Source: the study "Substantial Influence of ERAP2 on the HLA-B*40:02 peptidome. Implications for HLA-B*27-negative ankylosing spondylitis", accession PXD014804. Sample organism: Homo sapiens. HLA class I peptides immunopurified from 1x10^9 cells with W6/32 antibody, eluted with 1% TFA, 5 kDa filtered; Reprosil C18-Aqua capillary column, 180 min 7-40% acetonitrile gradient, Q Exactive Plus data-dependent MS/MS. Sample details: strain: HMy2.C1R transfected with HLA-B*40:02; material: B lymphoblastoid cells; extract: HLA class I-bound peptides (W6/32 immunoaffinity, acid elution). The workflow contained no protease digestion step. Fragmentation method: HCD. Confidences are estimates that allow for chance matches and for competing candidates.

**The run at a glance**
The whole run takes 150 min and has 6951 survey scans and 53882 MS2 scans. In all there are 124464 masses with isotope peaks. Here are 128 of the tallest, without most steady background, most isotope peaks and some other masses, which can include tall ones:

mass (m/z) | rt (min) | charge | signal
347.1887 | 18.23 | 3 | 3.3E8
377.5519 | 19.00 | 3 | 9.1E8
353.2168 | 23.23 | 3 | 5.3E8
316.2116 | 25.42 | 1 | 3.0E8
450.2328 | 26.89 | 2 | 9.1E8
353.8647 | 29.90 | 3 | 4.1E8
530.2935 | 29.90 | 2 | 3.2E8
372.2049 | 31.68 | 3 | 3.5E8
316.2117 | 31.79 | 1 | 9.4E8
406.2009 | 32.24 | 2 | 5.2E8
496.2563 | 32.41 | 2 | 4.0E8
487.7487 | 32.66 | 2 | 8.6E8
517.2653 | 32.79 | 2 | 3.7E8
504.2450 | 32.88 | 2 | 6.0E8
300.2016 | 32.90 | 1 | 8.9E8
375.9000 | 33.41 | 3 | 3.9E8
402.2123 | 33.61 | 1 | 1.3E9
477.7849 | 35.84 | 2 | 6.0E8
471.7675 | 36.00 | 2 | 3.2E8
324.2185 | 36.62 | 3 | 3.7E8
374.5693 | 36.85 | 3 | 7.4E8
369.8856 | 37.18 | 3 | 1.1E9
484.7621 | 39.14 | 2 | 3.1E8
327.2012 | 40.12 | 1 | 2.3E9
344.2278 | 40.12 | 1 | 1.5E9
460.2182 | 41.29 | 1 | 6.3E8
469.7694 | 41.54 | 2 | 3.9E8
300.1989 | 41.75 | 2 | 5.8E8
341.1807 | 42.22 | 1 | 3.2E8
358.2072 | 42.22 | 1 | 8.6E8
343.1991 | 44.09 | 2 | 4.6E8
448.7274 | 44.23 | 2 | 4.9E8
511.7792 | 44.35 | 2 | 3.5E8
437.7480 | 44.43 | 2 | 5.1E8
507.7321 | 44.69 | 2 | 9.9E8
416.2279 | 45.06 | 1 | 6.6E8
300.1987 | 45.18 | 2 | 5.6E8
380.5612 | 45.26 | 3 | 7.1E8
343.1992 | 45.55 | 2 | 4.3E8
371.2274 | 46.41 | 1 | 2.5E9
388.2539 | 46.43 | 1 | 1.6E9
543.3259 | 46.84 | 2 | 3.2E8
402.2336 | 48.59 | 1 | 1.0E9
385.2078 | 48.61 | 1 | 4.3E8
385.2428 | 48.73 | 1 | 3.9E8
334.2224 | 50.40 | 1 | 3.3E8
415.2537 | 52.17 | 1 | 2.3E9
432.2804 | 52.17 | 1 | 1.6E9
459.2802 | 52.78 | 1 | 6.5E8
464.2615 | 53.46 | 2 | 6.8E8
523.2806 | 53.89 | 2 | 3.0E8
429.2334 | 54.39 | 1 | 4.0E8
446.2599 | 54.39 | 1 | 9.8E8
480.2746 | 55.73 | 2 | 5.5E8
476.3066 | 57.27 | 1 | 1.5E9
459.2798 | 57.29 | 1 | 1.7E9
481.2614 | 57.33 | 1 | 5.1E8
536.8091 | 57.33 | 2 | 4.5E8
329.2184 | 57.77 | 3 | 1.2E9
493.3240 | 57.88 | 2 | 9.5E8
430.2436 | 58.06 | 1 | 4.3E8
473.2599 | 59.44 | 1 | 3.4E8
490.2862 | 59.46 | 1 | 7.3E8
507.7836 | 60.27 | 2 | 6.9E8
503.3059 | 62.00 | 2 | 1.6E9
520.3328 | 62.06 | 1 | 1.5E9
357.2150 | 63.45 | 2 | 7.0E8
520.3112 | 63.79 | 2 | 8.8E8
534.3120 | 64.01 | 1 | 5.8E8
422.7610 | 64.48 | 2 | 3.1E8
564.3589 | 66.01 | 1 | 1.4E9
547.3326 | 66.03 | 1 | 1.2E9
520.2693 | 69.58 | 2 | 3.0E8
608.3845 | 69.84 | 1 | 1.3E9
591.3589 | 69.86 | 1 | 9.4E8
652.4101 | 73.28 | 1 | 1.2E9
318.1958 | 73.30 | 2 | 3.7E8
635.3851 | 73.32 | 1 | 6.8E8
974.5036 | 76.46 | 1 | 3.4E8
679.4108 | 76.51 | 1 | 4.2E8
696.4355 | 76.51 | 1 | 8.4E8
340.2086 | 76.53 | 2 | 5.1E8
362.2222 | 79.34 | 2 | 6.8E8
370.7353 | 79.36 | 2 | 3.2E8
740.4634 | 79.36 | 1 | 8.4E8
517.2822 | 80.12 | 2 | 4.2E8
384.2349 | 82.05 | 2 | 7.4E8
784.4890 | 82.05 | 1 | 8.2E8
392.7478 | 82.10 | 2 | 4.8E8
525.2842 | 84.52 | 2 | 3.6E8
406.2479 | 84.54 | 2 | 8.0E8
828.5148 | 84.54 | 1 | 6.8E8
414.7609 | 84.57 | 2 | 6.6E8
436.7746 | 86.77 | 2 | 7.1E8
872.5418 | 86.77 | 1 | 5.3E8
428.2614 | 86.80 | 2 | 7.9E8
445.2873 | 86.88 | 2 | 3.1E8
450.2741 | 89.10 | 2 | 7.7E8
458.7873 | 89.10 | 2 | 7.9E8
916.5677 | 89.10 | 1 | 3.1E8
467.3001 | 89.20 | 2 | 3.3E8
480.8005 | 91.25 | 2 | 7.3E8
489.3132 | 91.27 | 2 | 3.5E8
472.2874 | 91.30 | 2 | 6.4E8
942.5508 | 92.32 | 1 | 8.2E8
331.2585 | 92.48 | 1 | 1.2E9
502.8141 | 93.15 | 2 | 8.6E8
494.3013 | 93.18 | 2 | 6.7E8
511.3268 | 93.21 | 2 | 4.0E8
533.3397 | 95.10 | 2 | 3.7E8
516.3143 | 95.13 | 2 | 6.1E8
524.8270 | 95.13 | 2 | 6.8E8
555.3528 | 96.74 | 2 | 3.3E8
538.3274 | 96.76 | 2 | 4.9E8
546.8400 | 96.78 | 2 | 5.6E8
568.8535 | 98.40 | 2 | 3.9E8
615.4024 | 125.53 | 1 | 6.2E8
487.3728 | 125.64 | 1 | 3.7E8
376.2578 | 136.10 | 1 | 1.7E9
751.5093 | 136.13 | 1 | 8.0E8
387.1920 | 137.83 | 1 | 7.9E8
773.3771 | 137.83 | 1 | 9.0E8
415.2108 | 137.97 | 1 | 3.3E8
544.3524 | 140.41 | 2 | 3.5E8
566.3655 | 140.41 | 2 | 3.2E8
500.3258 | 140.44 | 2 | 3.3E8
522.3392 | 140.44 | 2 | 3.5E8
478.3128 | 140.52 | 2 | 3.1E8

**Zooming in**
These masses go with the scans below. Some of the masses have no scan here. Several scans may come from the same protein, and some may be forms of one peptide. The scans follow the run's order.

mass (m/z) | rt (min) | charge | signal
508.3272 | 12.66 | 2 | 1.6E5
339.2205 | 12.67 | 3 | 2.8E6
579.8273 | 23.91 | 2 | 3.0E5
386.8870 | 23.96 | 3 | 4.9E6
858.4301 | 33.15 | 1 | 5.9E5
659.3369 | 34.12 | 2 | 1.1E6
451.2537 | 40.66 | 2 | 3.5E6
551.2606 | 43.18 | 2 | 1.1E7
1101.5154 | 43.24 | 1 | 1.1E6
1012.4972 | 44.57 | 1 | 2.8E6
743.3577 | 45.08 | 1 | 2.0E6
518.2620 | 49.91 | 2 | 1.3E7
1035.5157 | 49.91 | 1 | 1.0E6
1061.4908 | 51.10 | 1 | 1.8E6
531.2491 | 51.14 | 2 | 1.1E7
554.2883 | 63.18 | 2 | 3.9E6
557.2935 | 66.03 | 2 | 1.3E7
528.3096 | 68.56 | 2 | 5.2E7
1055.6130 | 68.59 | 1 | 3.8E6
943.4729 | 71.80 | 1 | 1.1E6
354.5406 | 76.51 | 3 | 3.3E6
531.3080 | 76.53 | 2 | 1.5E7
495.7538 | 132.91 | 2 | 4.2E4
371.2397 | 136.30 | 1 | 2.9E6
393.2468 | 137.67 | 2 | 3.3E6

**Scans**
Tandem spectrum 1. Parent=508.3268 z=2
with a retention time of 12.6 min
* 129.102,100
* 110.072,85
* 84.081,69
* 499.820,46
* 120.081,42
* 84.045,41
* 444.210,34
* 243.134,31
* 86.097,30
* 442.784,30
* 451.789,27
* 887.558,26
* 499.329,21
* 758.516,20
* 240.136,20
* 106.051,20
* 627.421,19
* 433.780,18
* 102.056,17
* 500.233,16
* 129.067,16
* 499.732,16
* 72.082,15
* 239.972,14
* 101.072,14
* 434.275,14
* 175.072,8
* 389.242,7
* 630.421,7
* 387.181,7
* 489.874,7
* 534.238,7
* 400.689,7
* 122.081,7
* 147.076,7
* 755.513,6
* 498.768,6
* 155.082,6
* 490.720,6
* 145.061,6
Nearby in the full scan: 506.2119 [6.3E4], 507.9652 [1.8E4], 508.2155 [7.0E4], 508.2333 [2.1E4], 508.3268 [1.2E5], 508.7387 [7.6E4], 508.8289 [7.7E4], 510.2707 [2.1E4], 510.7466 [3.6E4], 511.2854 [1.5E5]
ID: KEKKIKEL
Chance of being right: 0.90
Fragment ions: imm(E-H2O) at 84.045, imm(K-NH3) at 84.081, imm(L/I) at 86.097, imm(E) at 102.056, b2-H2O at 240.136, y2-H2O at 243.134, y3 at 389.242, b7-H2O++ at 433.780, b7-NH3++ at 434.275, b7++ at 442.784, prec-H2O++ at 499.329, prec-NH3++ at 499.820, b5 at 627.421, y5 at 630.421, b6 at 755.513, y6 at 758.516, y7 at 887.558

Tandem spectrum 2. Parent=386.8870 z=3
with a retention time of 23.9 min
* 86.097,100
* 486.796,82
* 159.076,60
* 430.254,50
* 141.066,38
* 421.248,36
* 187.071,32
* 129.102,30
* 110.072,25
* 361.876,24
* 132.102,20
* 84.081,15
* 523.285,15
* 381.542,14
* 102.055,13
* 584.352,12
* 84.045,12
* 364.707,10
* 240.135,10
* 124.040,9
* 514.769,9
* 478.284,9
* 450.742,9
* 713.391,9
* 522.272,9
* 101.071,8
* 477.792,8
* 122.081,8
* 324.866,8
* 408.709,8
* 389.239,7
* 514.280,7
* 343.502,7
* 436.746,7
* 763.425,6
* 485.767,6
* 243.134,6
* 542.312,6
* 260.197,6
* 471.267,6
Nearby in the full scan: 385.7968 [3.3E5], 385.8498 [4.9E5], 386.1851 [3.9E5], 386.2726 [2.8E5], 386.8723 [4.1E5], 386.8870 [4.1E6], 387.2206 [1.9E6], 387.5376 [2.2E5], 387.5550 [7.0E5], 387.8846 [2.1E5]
ID: GEIARKDEKL
Chance of being right: 0.99
Fragment ions: imm(E-H2O) at 84.045, imm(K-NH3) at 84.081, imm(L/I) at 86.097, imm(E) at 102.055, y1 at 132.102, a2 at 159.076, b2 at 187.071, internal EI at 243.134, y2 at 260.197, y8+++ at 324.866, y3 at 389.239, y7-H2O++ at 421.248, y7++ at 430.254, internal ARKD at 471.267, y8-H2O++ at 477.792, y8-NH3++ at 478.284, y8++ at 486.796, b9++ at 514.280, y9-H2O++ at 542.312

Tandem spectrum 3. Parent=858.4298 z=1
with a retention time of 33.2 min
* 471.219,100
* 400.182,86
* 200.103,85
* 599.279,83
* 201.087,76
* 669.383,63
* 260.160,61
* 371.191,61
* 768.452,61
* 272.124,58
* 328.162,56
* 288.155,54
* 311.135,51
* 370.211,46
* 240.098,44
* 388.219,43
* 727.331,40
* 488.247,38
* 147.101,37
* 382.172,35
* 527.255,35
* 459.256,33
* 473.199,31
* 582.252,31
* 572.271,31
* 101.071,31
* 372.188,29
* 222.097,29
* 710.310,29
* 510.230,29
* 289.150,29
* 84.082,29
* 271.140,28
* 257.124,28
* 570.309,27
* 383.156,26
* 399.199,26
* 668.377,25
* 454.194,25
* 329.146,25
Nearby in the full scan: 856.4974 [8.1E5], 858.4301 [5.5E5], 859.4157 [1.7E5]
ID: AEAQAQQL
Chance of being right: 0.95
Fragment ions: imm(Q) at 101.071, internal AQ at 200.103, b2 at 201.087, internal QQ at 257.124, y2 at 260.160, internal AQA at 271.140, b3 at 272.124, internal EAQ-H2O at 311.135, internal QAQ at 328.162, internal EAQ at 329.146, y3-H2O at 370.211, a4 at 372.188, b4-H2O at 382.172, b4-NH3 at 383.156, y3 at 388.219, internal AQAQ at 399.199, b4 at 400.182, b5-NH3 at 454.194, y4 at 459.256, b5 at 471.219, b6-NH3 at 582.252, b6 at 599.279, b7-NH3 at 710.310, b7 at 727.331

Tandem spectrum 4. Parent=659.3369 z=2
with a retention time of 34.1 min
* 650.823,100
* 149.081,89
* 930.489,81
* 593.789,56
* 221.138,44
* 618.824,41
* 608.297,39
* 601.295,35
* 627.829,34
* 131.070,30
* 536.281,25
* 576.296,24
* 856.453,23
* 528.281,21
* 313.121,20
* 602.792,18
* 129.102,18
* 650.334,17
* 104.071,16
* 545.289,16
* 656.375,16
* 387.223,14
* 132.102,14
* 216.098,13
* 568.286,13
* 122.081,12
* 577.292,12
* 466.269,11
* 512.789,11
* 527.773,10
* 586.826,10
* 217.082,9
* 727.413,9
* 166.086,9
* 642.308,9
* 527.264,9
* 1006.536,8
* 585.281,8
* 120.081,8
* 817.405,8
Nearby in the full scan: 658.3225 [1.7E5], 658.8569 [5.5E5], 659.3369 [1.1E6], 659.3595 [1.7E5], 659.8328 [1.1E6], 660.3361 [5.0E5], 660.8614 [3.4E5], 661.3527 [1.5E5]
ID: RELEKAESQDL
Chance of being right: 0.99
Fragment ions: y1 at 132.102, b9-H2O++ at 527.264, b4 at 528.281, b9++ at 536.281, b10-NH3++ at 585.281, b10++ at 593.789, prec-H2O++ at 650.334, prec-NH3++ at 650.823, b5 at 656.375, b6 at 727.413, b7 at 856.453

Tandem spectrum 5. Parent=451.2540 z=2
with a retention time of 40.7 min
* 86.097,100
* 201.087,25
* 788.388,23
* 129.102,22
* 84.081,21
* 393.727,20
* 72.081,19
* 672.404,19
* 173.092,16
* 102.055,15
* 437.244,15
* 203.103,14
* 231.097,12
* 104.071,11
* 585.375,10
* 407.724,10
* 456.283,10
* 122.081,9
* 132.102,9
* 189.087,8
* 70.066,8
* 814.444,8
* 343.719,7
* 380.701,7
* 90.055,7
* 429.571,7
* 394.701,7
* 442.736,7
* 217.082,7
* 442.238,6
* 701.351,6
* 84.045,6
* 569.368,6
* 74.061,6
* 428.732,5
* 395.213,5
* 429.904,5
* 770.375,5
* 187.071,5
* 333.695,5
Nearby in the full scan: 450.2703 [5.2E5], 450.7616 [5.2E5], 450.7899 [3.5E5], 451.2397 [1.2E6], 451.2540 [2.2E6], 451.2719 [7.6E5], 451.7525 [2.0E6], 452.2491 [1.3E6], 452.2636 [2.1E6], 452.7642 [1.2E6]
ID: KDIVINEA
Chance of being right: 0.90
Fragment ions: imm(V) at 72.081, imm(E-H2O) at 84.045, imm(K-NH3) at 84.081, imm(L/I) at 86.097, y1 at 90.055, imm(E) at 102.055, y2-H2O at 201.087, b6-NH3++ at 333.695, prec-NH3++ at 442.736, b4 at 456.283, b5 at 569.368

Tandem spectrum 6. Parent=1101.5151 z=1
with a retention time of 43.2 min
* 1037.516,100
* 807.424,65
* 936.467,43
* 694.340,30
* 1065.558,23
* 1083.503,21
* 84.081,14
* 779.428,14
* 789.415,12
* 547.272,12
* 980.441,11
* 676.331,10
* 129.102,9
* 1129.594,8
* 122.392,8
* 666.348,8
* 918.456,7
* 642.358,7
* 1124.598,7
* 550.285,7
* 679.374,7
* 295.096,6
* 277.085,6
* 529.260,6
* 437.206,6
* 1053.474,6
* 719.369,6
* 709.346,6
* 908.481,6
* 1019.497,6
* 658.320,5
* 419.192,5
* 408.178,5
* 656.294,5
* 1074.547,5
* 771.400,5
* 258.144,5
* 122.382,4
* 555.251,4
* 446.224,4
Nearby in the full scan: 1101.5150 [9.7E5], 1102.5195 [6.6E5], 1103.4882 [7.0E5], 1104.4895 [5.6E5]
ID: KESTTFIEM(ox)
Chance of being right: 0.99
Fragment ions: imm(K-NH3) at 84.081, b2 at 258.144, y2-H2O at 277.085, y2 at 295.096, y3 at 408.178, internal STTF at 437.206, b4 at 446.224, b5-H2O at 529.260, b5 at 547.272, y4 at 555.251, y5 at 656.294, a6 at 666.348, b6-H2O at 676.331, b6 at 694.340, a7 at 779.428, b7-H2O at 789.415, b7 at 807.424, b8-H2O at 918.456, b8 at 936.467, prec-CH4SO at 1037.516, prec-H2O at 1083.503

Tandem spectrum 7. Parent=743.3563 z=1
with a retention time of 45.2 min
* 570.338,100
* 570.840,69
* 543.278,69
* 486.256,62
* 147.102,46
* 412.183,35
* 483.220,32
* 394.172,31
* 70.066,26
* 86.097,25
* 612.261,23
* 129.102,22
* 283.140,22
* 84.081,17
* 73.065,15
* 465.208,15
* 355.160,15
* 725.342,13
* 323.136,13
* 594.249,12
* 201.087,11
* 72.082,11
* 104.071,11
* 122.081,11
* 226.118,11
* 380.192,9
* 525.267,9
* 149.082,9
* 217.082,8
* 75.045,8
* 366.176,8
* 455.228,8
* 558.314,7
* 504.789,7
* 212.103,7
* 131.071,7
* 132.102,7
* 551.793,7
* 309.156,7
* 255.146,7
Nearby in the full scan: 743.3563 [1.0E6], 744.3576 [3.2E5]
ID: AEGPGAEL
Chance of being right: 0.99
Fragment ions: imm(P) at 70.066, imm(L/I) at 86.097, y1 at 132.102, b2 at 201.087, internal GPG at 212.103, internal PGA at 226.118, internal GPGA at 283.140, b4 at 355.160, b5-H2O at 394.172, b5 at 412.183, a6 at 455.228, b6-H2O at 465.208, b6 at 483.220, y5 at 486.256, y6-H2O at 525.267, y6 at 543.278, b7-H2O at 594.249, b7 at 612.261, prec-H2O at 725.342

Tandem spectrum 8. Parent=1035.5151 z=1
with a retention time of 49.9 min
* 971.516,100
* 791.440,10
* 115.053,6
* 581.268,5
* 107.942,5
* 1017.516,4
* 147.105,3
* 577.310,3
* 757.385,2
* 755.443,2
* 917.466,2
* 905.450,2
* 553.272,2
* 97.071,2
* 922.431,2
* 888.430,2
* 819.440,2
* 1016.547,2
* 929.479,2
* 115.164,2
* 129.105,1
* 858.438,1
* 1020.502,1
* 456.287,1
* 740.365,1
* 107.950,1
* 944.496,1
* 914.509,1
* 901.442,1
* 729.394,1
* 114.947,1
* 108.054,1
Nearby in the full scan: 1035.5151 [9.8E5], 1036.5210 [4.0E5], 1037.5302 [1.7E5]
ID: SELEAARM(ox)L
Chance of being right: 0.90
Fragment ions: y5 at 577.310, a7 at 729.394, b7-NH3 at 740.365, y7-CH4SO at 755.443, b7 at 757.385, y7 at 819.440, prec-CH4SO at 971.516, prec-H2O at 1017.516

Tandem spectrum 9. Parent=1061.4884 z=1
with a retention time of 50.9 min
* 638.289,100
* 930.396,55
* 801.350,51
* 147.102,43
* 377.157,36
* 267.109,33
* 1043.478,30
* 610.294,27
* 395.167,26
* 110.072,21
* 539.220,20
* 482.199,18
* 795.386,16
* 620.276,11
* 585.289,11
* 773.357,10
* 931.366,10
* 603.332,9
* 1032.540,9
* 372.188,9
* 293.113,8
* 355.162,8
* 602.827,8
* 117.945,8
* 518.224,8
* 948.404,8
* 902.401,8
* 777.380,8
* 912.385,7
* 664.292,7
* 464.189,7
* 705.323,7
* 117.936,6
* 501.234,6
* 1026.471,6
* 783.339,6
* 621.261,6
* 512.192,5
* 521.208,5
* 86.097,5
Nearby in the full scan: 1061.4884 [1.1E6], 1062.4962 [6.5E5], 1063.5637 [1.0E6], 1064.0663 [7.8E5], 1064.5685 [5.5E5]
ID: HEQSGVYEL
Chance of being right: 0.99
Fragment ions: imm(L/I) at 86.097, imm(H) at 110.072, b2 at 267.109, internal YE at 293.113, internal QSGV at 372.188, b3 at 395.167, b4-H2O at 464.189, b4 at 482.199, b5-H2O at 521.208, b5 at 539.220, a6 at 610.294, b6-H2O at 620.276, b6-NH3 at 621.261, b6 at 638.289, a7 at 773.357, y7-H2O at 777.380, b7-H2O at 783.339, y7 at 795.386, b7 at 801.350, a8 at 902.401, b8-H2O at 912.385, b8 at 930.396, prec-H2O at 1043.478

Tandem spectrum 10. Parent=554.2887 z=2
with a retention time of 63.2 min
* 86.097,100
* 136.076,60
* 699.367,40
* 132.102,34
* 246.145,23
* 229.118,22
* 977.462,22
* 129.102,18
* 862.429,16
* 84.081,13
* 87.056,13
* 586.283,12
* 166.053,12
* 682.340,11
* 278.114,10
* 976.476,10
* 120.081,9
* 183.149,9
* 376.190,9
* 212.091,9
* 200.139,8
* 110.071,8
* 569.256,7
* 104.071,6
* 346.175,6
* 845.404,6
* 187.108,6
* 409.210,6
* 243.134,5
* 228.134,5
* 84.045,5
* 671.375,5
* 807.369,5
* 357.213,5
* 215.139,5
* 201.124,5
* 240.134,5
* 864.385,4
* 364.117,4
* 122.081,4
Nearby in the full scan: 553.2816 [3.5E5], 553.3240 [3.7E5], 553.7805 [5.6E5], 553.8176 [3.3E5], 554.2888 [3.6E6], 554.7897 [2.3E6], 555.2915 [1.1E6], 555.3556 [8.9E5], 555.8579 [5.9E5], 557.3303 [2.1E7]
ID: KEVDNLYNI
Chance of being right: 0.99
Fragment ions: imm(E-H2O) at 84.045, imm(K-NH3) at 84.081, imm(L/I) at 86.097, imm(N) at 87.056, y1 at 132.102, imm(Y) at 136.076, y2-H2O at 228.134, y2-NH3 at 229.118, b2-H2O at 240.134, y2 at 246.145, internal YN at 278.114, b3 at 357.213, y3 at 409.210, b5-NH3 at 569.256, b5 at 586.283, a6 at 671.375, b6-NH3 at 682.340, b6 at 699.367, b7-NH3 at 845.404, b7 at 862.429, b8 at 976.476

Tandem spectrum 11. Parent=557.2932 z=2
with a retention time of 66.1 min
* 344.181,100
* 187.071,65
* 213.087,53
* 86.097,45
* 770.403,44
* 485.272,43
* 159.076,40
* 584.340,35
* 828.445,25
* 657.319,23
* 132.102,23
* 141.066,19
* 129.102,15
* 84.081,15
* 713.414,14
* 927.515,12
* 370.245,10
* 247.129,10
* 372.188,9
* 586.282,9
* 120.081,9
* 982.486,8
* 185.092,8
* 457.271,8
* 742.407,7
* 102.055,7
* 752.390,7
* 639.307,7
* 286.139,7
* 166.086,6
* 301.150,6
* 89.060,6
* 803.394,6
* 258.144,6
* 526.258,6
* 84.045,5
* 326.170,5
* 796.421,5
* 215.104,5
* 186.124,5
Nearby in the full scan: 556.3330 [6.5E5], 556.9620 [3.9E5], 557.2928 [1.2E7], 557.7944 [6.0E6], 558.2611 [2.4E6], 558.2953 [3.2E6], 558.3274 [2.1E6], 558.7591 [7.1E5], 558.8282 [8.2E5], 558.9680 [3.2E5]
ID: GEVDGKAIPDL
Chance of being right: 0.99
Fragment ions: imm(E-H2O) at 84.045, imm(K-NH3) at 84.081, imm(L/I) at 86.097, imm(E) at 102.055, y1 at 132.102, a2 at 159.076, internal PD-CO at 185.092, internal GK at 186.124, b2 at 187.071, internal PD at 213.087, internal VD at 215.104, y2 at 247.129, a3 at 258.144, b3 at 286.139, internal DGK at 301.150, y3-H2O at 326.170, y3 at 344.181, internal GKAI at 370.245, internal DGKA at 372.188, y4 at 457.271, b6 at 586.282, b7-H2O at 639.307, b7 at 657.319, y7 at 713.414, a8 at 742.407, b8-H2O at 752.390, b8 at 770.403, y8 at 828.445, y9 at 927.515, b10 at 982.486

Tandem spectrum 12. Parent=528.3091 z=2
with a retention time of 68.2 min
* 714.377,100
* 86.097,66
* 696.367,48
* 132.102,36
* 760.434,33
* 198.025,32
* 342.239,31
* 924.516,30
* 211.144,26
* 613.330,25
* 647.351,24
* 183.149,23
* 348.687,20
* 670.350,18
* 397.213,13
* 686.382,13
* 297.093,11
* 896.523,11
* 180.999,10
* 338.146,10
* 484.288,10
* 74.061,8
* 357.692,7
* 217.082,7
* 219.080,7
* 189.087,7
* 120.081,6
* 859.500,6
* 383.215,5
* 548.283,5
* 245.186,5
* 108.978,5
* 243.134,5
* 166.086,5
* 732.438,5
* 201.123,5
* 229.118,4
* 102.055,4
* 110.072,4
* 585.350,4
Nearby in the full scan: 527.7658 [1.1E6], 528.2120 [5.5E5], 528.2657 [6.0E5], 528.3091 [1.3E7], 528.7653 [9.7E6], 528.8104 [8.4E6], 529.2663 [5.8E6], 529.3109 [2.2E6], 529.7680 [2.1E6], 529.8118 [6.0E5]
ID: VERDLTPLI
Chance of being right: 0.70
Other contenders: REVVETPLL (confidence 0.20)
More than one sequence is compatible with the scan.
Fragment ions (top candidate): imm(T) at 74.061, imm(L/I) at 86.097, imm(E) at 102.055, y1 at 132.102, internal PL-CO at 183.149, a2 at 201.123, internal PL at 211.144, b2 at 229.118, y2 at 245.186, y3 at 342.239, b6-H2O++ at 348.687, b6++ at 357.692, b7-H2O++ at 397.213, b5 at 613.330, a6 at 686.382, b6-H2O at 696.367, b6 at 714.377, a8 at 896.523, b8 at 924.516

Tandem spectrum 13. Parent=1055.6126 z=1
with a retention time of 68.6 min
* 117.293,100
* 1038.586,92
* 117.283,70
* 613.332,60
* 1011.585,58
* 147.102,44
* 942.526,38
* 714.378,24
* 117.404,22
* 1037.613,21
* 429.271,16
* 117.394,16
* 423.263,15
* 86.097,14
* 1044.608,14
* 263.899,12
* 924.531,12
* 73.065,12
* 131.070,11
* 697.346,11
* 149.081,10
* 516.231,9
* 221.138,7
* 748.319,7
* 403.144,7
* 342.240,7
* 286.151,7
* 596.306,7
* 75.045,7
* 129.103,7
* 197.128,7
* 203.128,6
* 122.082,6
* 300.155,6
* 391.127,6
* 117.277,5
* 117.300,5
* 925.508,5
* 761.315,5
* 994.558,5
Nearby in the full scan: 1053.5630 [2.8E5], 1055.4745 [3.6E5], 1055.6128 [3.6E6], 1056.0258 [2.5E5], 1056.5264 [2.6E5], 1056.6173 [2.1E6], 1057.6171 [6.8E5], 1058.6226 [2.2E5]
ID: REVVETPLL
Chance of being right: 0.55
Other contenders: VERDLTPLI (confidence 0.40)
More than one sequence is compatible with the scan.
Fragment ions (top candidate): imm(L/I) at 86.097, b2 at 286.151, y3 at 342.240, b5-NH3 at 596.306, b5 at 613.332, b6-NH3 at 697.346, b6 at 714.378, b8 at 924.531, prec-H2O at 1037.613, prec-NH3 at 1038.586

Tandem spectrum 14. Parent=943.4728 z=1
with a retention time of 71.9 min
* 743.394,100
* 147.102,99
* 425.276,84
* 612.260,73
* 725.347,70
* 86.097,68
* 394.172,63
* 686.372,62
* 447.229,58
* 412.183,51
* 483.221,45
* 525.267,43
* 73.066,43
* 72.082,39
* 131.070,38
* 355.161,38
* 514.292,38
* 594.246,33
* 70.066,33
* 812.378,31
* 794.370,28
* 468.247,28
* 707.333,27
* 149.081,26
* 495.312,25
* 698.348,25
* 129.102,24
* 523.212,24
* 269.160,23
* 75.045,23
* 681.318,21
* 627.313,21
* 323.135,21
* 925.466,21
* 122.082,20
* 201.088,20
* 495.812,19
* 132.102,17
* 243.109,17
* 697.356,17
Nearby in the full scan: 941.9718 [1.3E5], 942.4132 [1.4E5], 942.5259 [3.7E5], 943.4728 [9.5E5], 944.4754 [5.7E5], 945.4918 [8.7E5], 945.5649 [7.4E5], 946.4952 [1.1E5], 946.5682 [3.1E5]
Against scan 7, the neutral mass is about 200.12 Da heavier. Recurring here: scan 7's b2, b4, b5, b6, b7 and y1. Moved by the same mass: scan 7's y5 to 686.372 (y7 here), y6 to 743.394 (y8 here).
ID: AEGPGAELSL
Chance of being right: 0.99
Fragment ions: imm(P) at 70.066, imm(L/I) at 86.097, y1 at 132.102, b2 at 201.088, b4 at 355.161, b5-H2O at 394.172, b5 at 412.183, internal PGAEL at 468.247, b6 at 483.221, y5-H2O at 514.292, b7-H2O at 594.246, b7 at 612.260, y7 at 686.372, a8 at 697.356, b8-H2O at 707.333, b8 at 725.347, y8 at 743.394, b9-H2O at 794.370, b9 at 812.378, prec-H2O at 925.466

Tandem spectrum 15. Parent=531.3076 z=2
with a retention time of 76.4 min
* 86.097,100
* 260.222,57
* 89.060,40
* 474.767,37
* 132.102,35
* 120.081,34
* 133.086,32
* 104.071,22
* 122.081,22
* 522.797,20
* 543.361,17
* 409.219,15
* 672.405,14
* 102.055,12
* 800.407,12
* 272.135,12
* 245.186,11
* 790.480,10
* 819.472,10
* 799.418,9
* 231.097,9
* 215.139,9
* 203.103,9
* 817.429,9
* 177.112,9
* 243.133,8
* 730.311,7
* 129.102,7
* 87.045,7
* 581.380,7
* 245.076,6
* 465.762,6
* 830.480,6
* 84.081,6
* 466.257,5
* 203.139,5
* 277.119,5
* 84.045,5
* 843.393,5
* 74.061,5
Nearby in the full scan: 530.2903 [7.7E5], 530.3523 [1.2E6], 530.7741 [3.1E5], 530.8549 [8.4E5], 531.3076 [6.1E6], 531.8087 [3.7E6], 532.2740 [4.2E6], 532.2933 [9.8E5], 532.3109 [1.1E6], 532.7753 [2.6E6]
ID: RDIRFELL
Chance of being right: 0.90
Fragment ions: imm(E-H2O) at 84.045, imm(L/I) at 86.097, imm(E) at 102.055, imm(F) at 120.081, y1 at 132.102, internal EL-CO at 215.139, internal EL at 243.133, y2 at 245.186, b2 at 272.135, internal FE at 277.119, b6++ at 409.219, b7++ at 465.762, prec-NH3++ at 522.797, y6 at 790.480, b6-H2O at 799.418, b6-NH3 at 800.407, b6 at 817.429

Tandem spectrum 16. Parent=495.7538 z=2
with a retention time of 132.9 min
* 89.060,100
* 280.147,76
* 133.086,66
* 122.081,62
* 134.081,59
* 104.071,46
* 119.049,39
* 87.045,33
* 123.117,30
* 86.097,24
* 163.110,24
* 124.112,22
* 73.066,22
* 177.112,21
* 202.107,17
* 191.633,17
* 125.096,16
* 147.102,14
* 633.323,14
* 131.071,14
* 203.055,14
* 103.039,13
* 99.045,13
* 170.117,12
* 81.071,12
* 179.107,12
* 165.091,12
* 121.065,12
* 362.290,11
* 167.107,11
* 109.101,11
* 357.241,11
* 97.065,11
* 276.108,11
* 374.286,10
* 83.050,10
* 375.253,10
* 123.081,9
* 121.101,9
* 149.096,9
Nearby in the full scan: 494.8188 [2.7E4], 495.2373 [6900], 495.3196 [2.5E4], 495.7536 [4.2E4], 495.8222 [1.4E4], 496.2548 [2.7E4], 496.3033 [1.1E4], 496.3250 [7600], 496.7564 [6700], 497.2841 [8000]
ID: not identified

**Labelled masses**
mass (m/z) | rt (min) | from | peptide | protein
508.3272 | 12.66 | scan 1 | KEKKIKEL | PLEC (or a close relative)
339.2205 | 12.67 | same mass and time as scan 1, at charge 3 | KEKKIKEL | PLEC (or a close relative)
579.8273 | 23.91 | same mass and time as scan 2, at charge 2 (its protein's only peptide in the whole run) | GEIARKDEKL | NDUFAF4 (rests on one peptide)
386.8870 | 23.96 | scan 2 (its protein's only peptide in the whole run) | GEIARKDEKL | NDUFAF4 (rests on one peptide)
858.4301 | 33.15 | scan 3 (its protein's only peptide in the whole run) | AEAQAQQL | C8orf33 (rests on one peptide)
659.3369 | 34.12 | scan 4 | RELEKAESQDL | PIK3R6
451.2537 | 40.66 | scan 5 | KDIVINEA | PIGH
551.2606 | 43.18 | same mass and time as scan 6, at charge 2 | KESTTFIEM(ox) | PIGH
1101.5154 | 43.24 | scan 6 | KESTTFIEM(ox) | PIGH
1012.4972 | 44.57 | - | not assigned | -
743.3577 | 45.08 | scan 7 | AEGPGAEL | PIK3R6
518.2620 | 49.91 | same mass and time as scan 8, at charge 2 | SELEAARM(ox)L | FAM98A
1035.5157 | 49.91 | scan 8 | SELEAARM(ox)L | FAM98A
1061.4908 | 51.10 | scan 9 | HEQSGVYEL | ANGPTL6
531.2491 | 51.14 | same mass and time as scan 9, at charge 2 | HEQSGVYEL | ANGPTL6
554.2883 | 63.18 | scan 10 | KEVDNLYNI | CDCA8
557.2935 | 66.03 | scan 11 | GEVDGKAIPDL | VCL
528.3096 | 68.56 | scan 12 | VERDLTPLI (uncertain) | -
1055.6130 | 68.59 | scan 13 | REVVETPLL (uncertain) | PSMC2, if the peptide is right
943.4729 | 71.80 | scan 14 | AEGPGAELSL | PIK3R6
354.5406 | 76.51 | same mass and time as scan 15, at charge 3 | RDIRFELL | PSMC2
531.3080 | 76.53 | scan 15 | RDIRFELL | PSMC2
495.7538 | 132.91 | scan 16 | not assigned | -
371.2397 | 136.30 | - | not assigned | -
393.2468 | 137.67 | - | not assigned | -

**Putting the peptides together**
- Scans 4, 7 and 14: 3 peptides of Phosphoinositide 3-kinase regulatory subunit 6 (PIK3R6, Q5UE93). These scans cover residues 59-69 and 583-592 of its 754 residues.
- Scans 5 and 6: 2 peptides of Phosphatidylinositol N-acetylglucosaminyltransferase subunit H (PIGH, Q14442). These scans cover residues 108-116 and 120-127 of its 188 residues.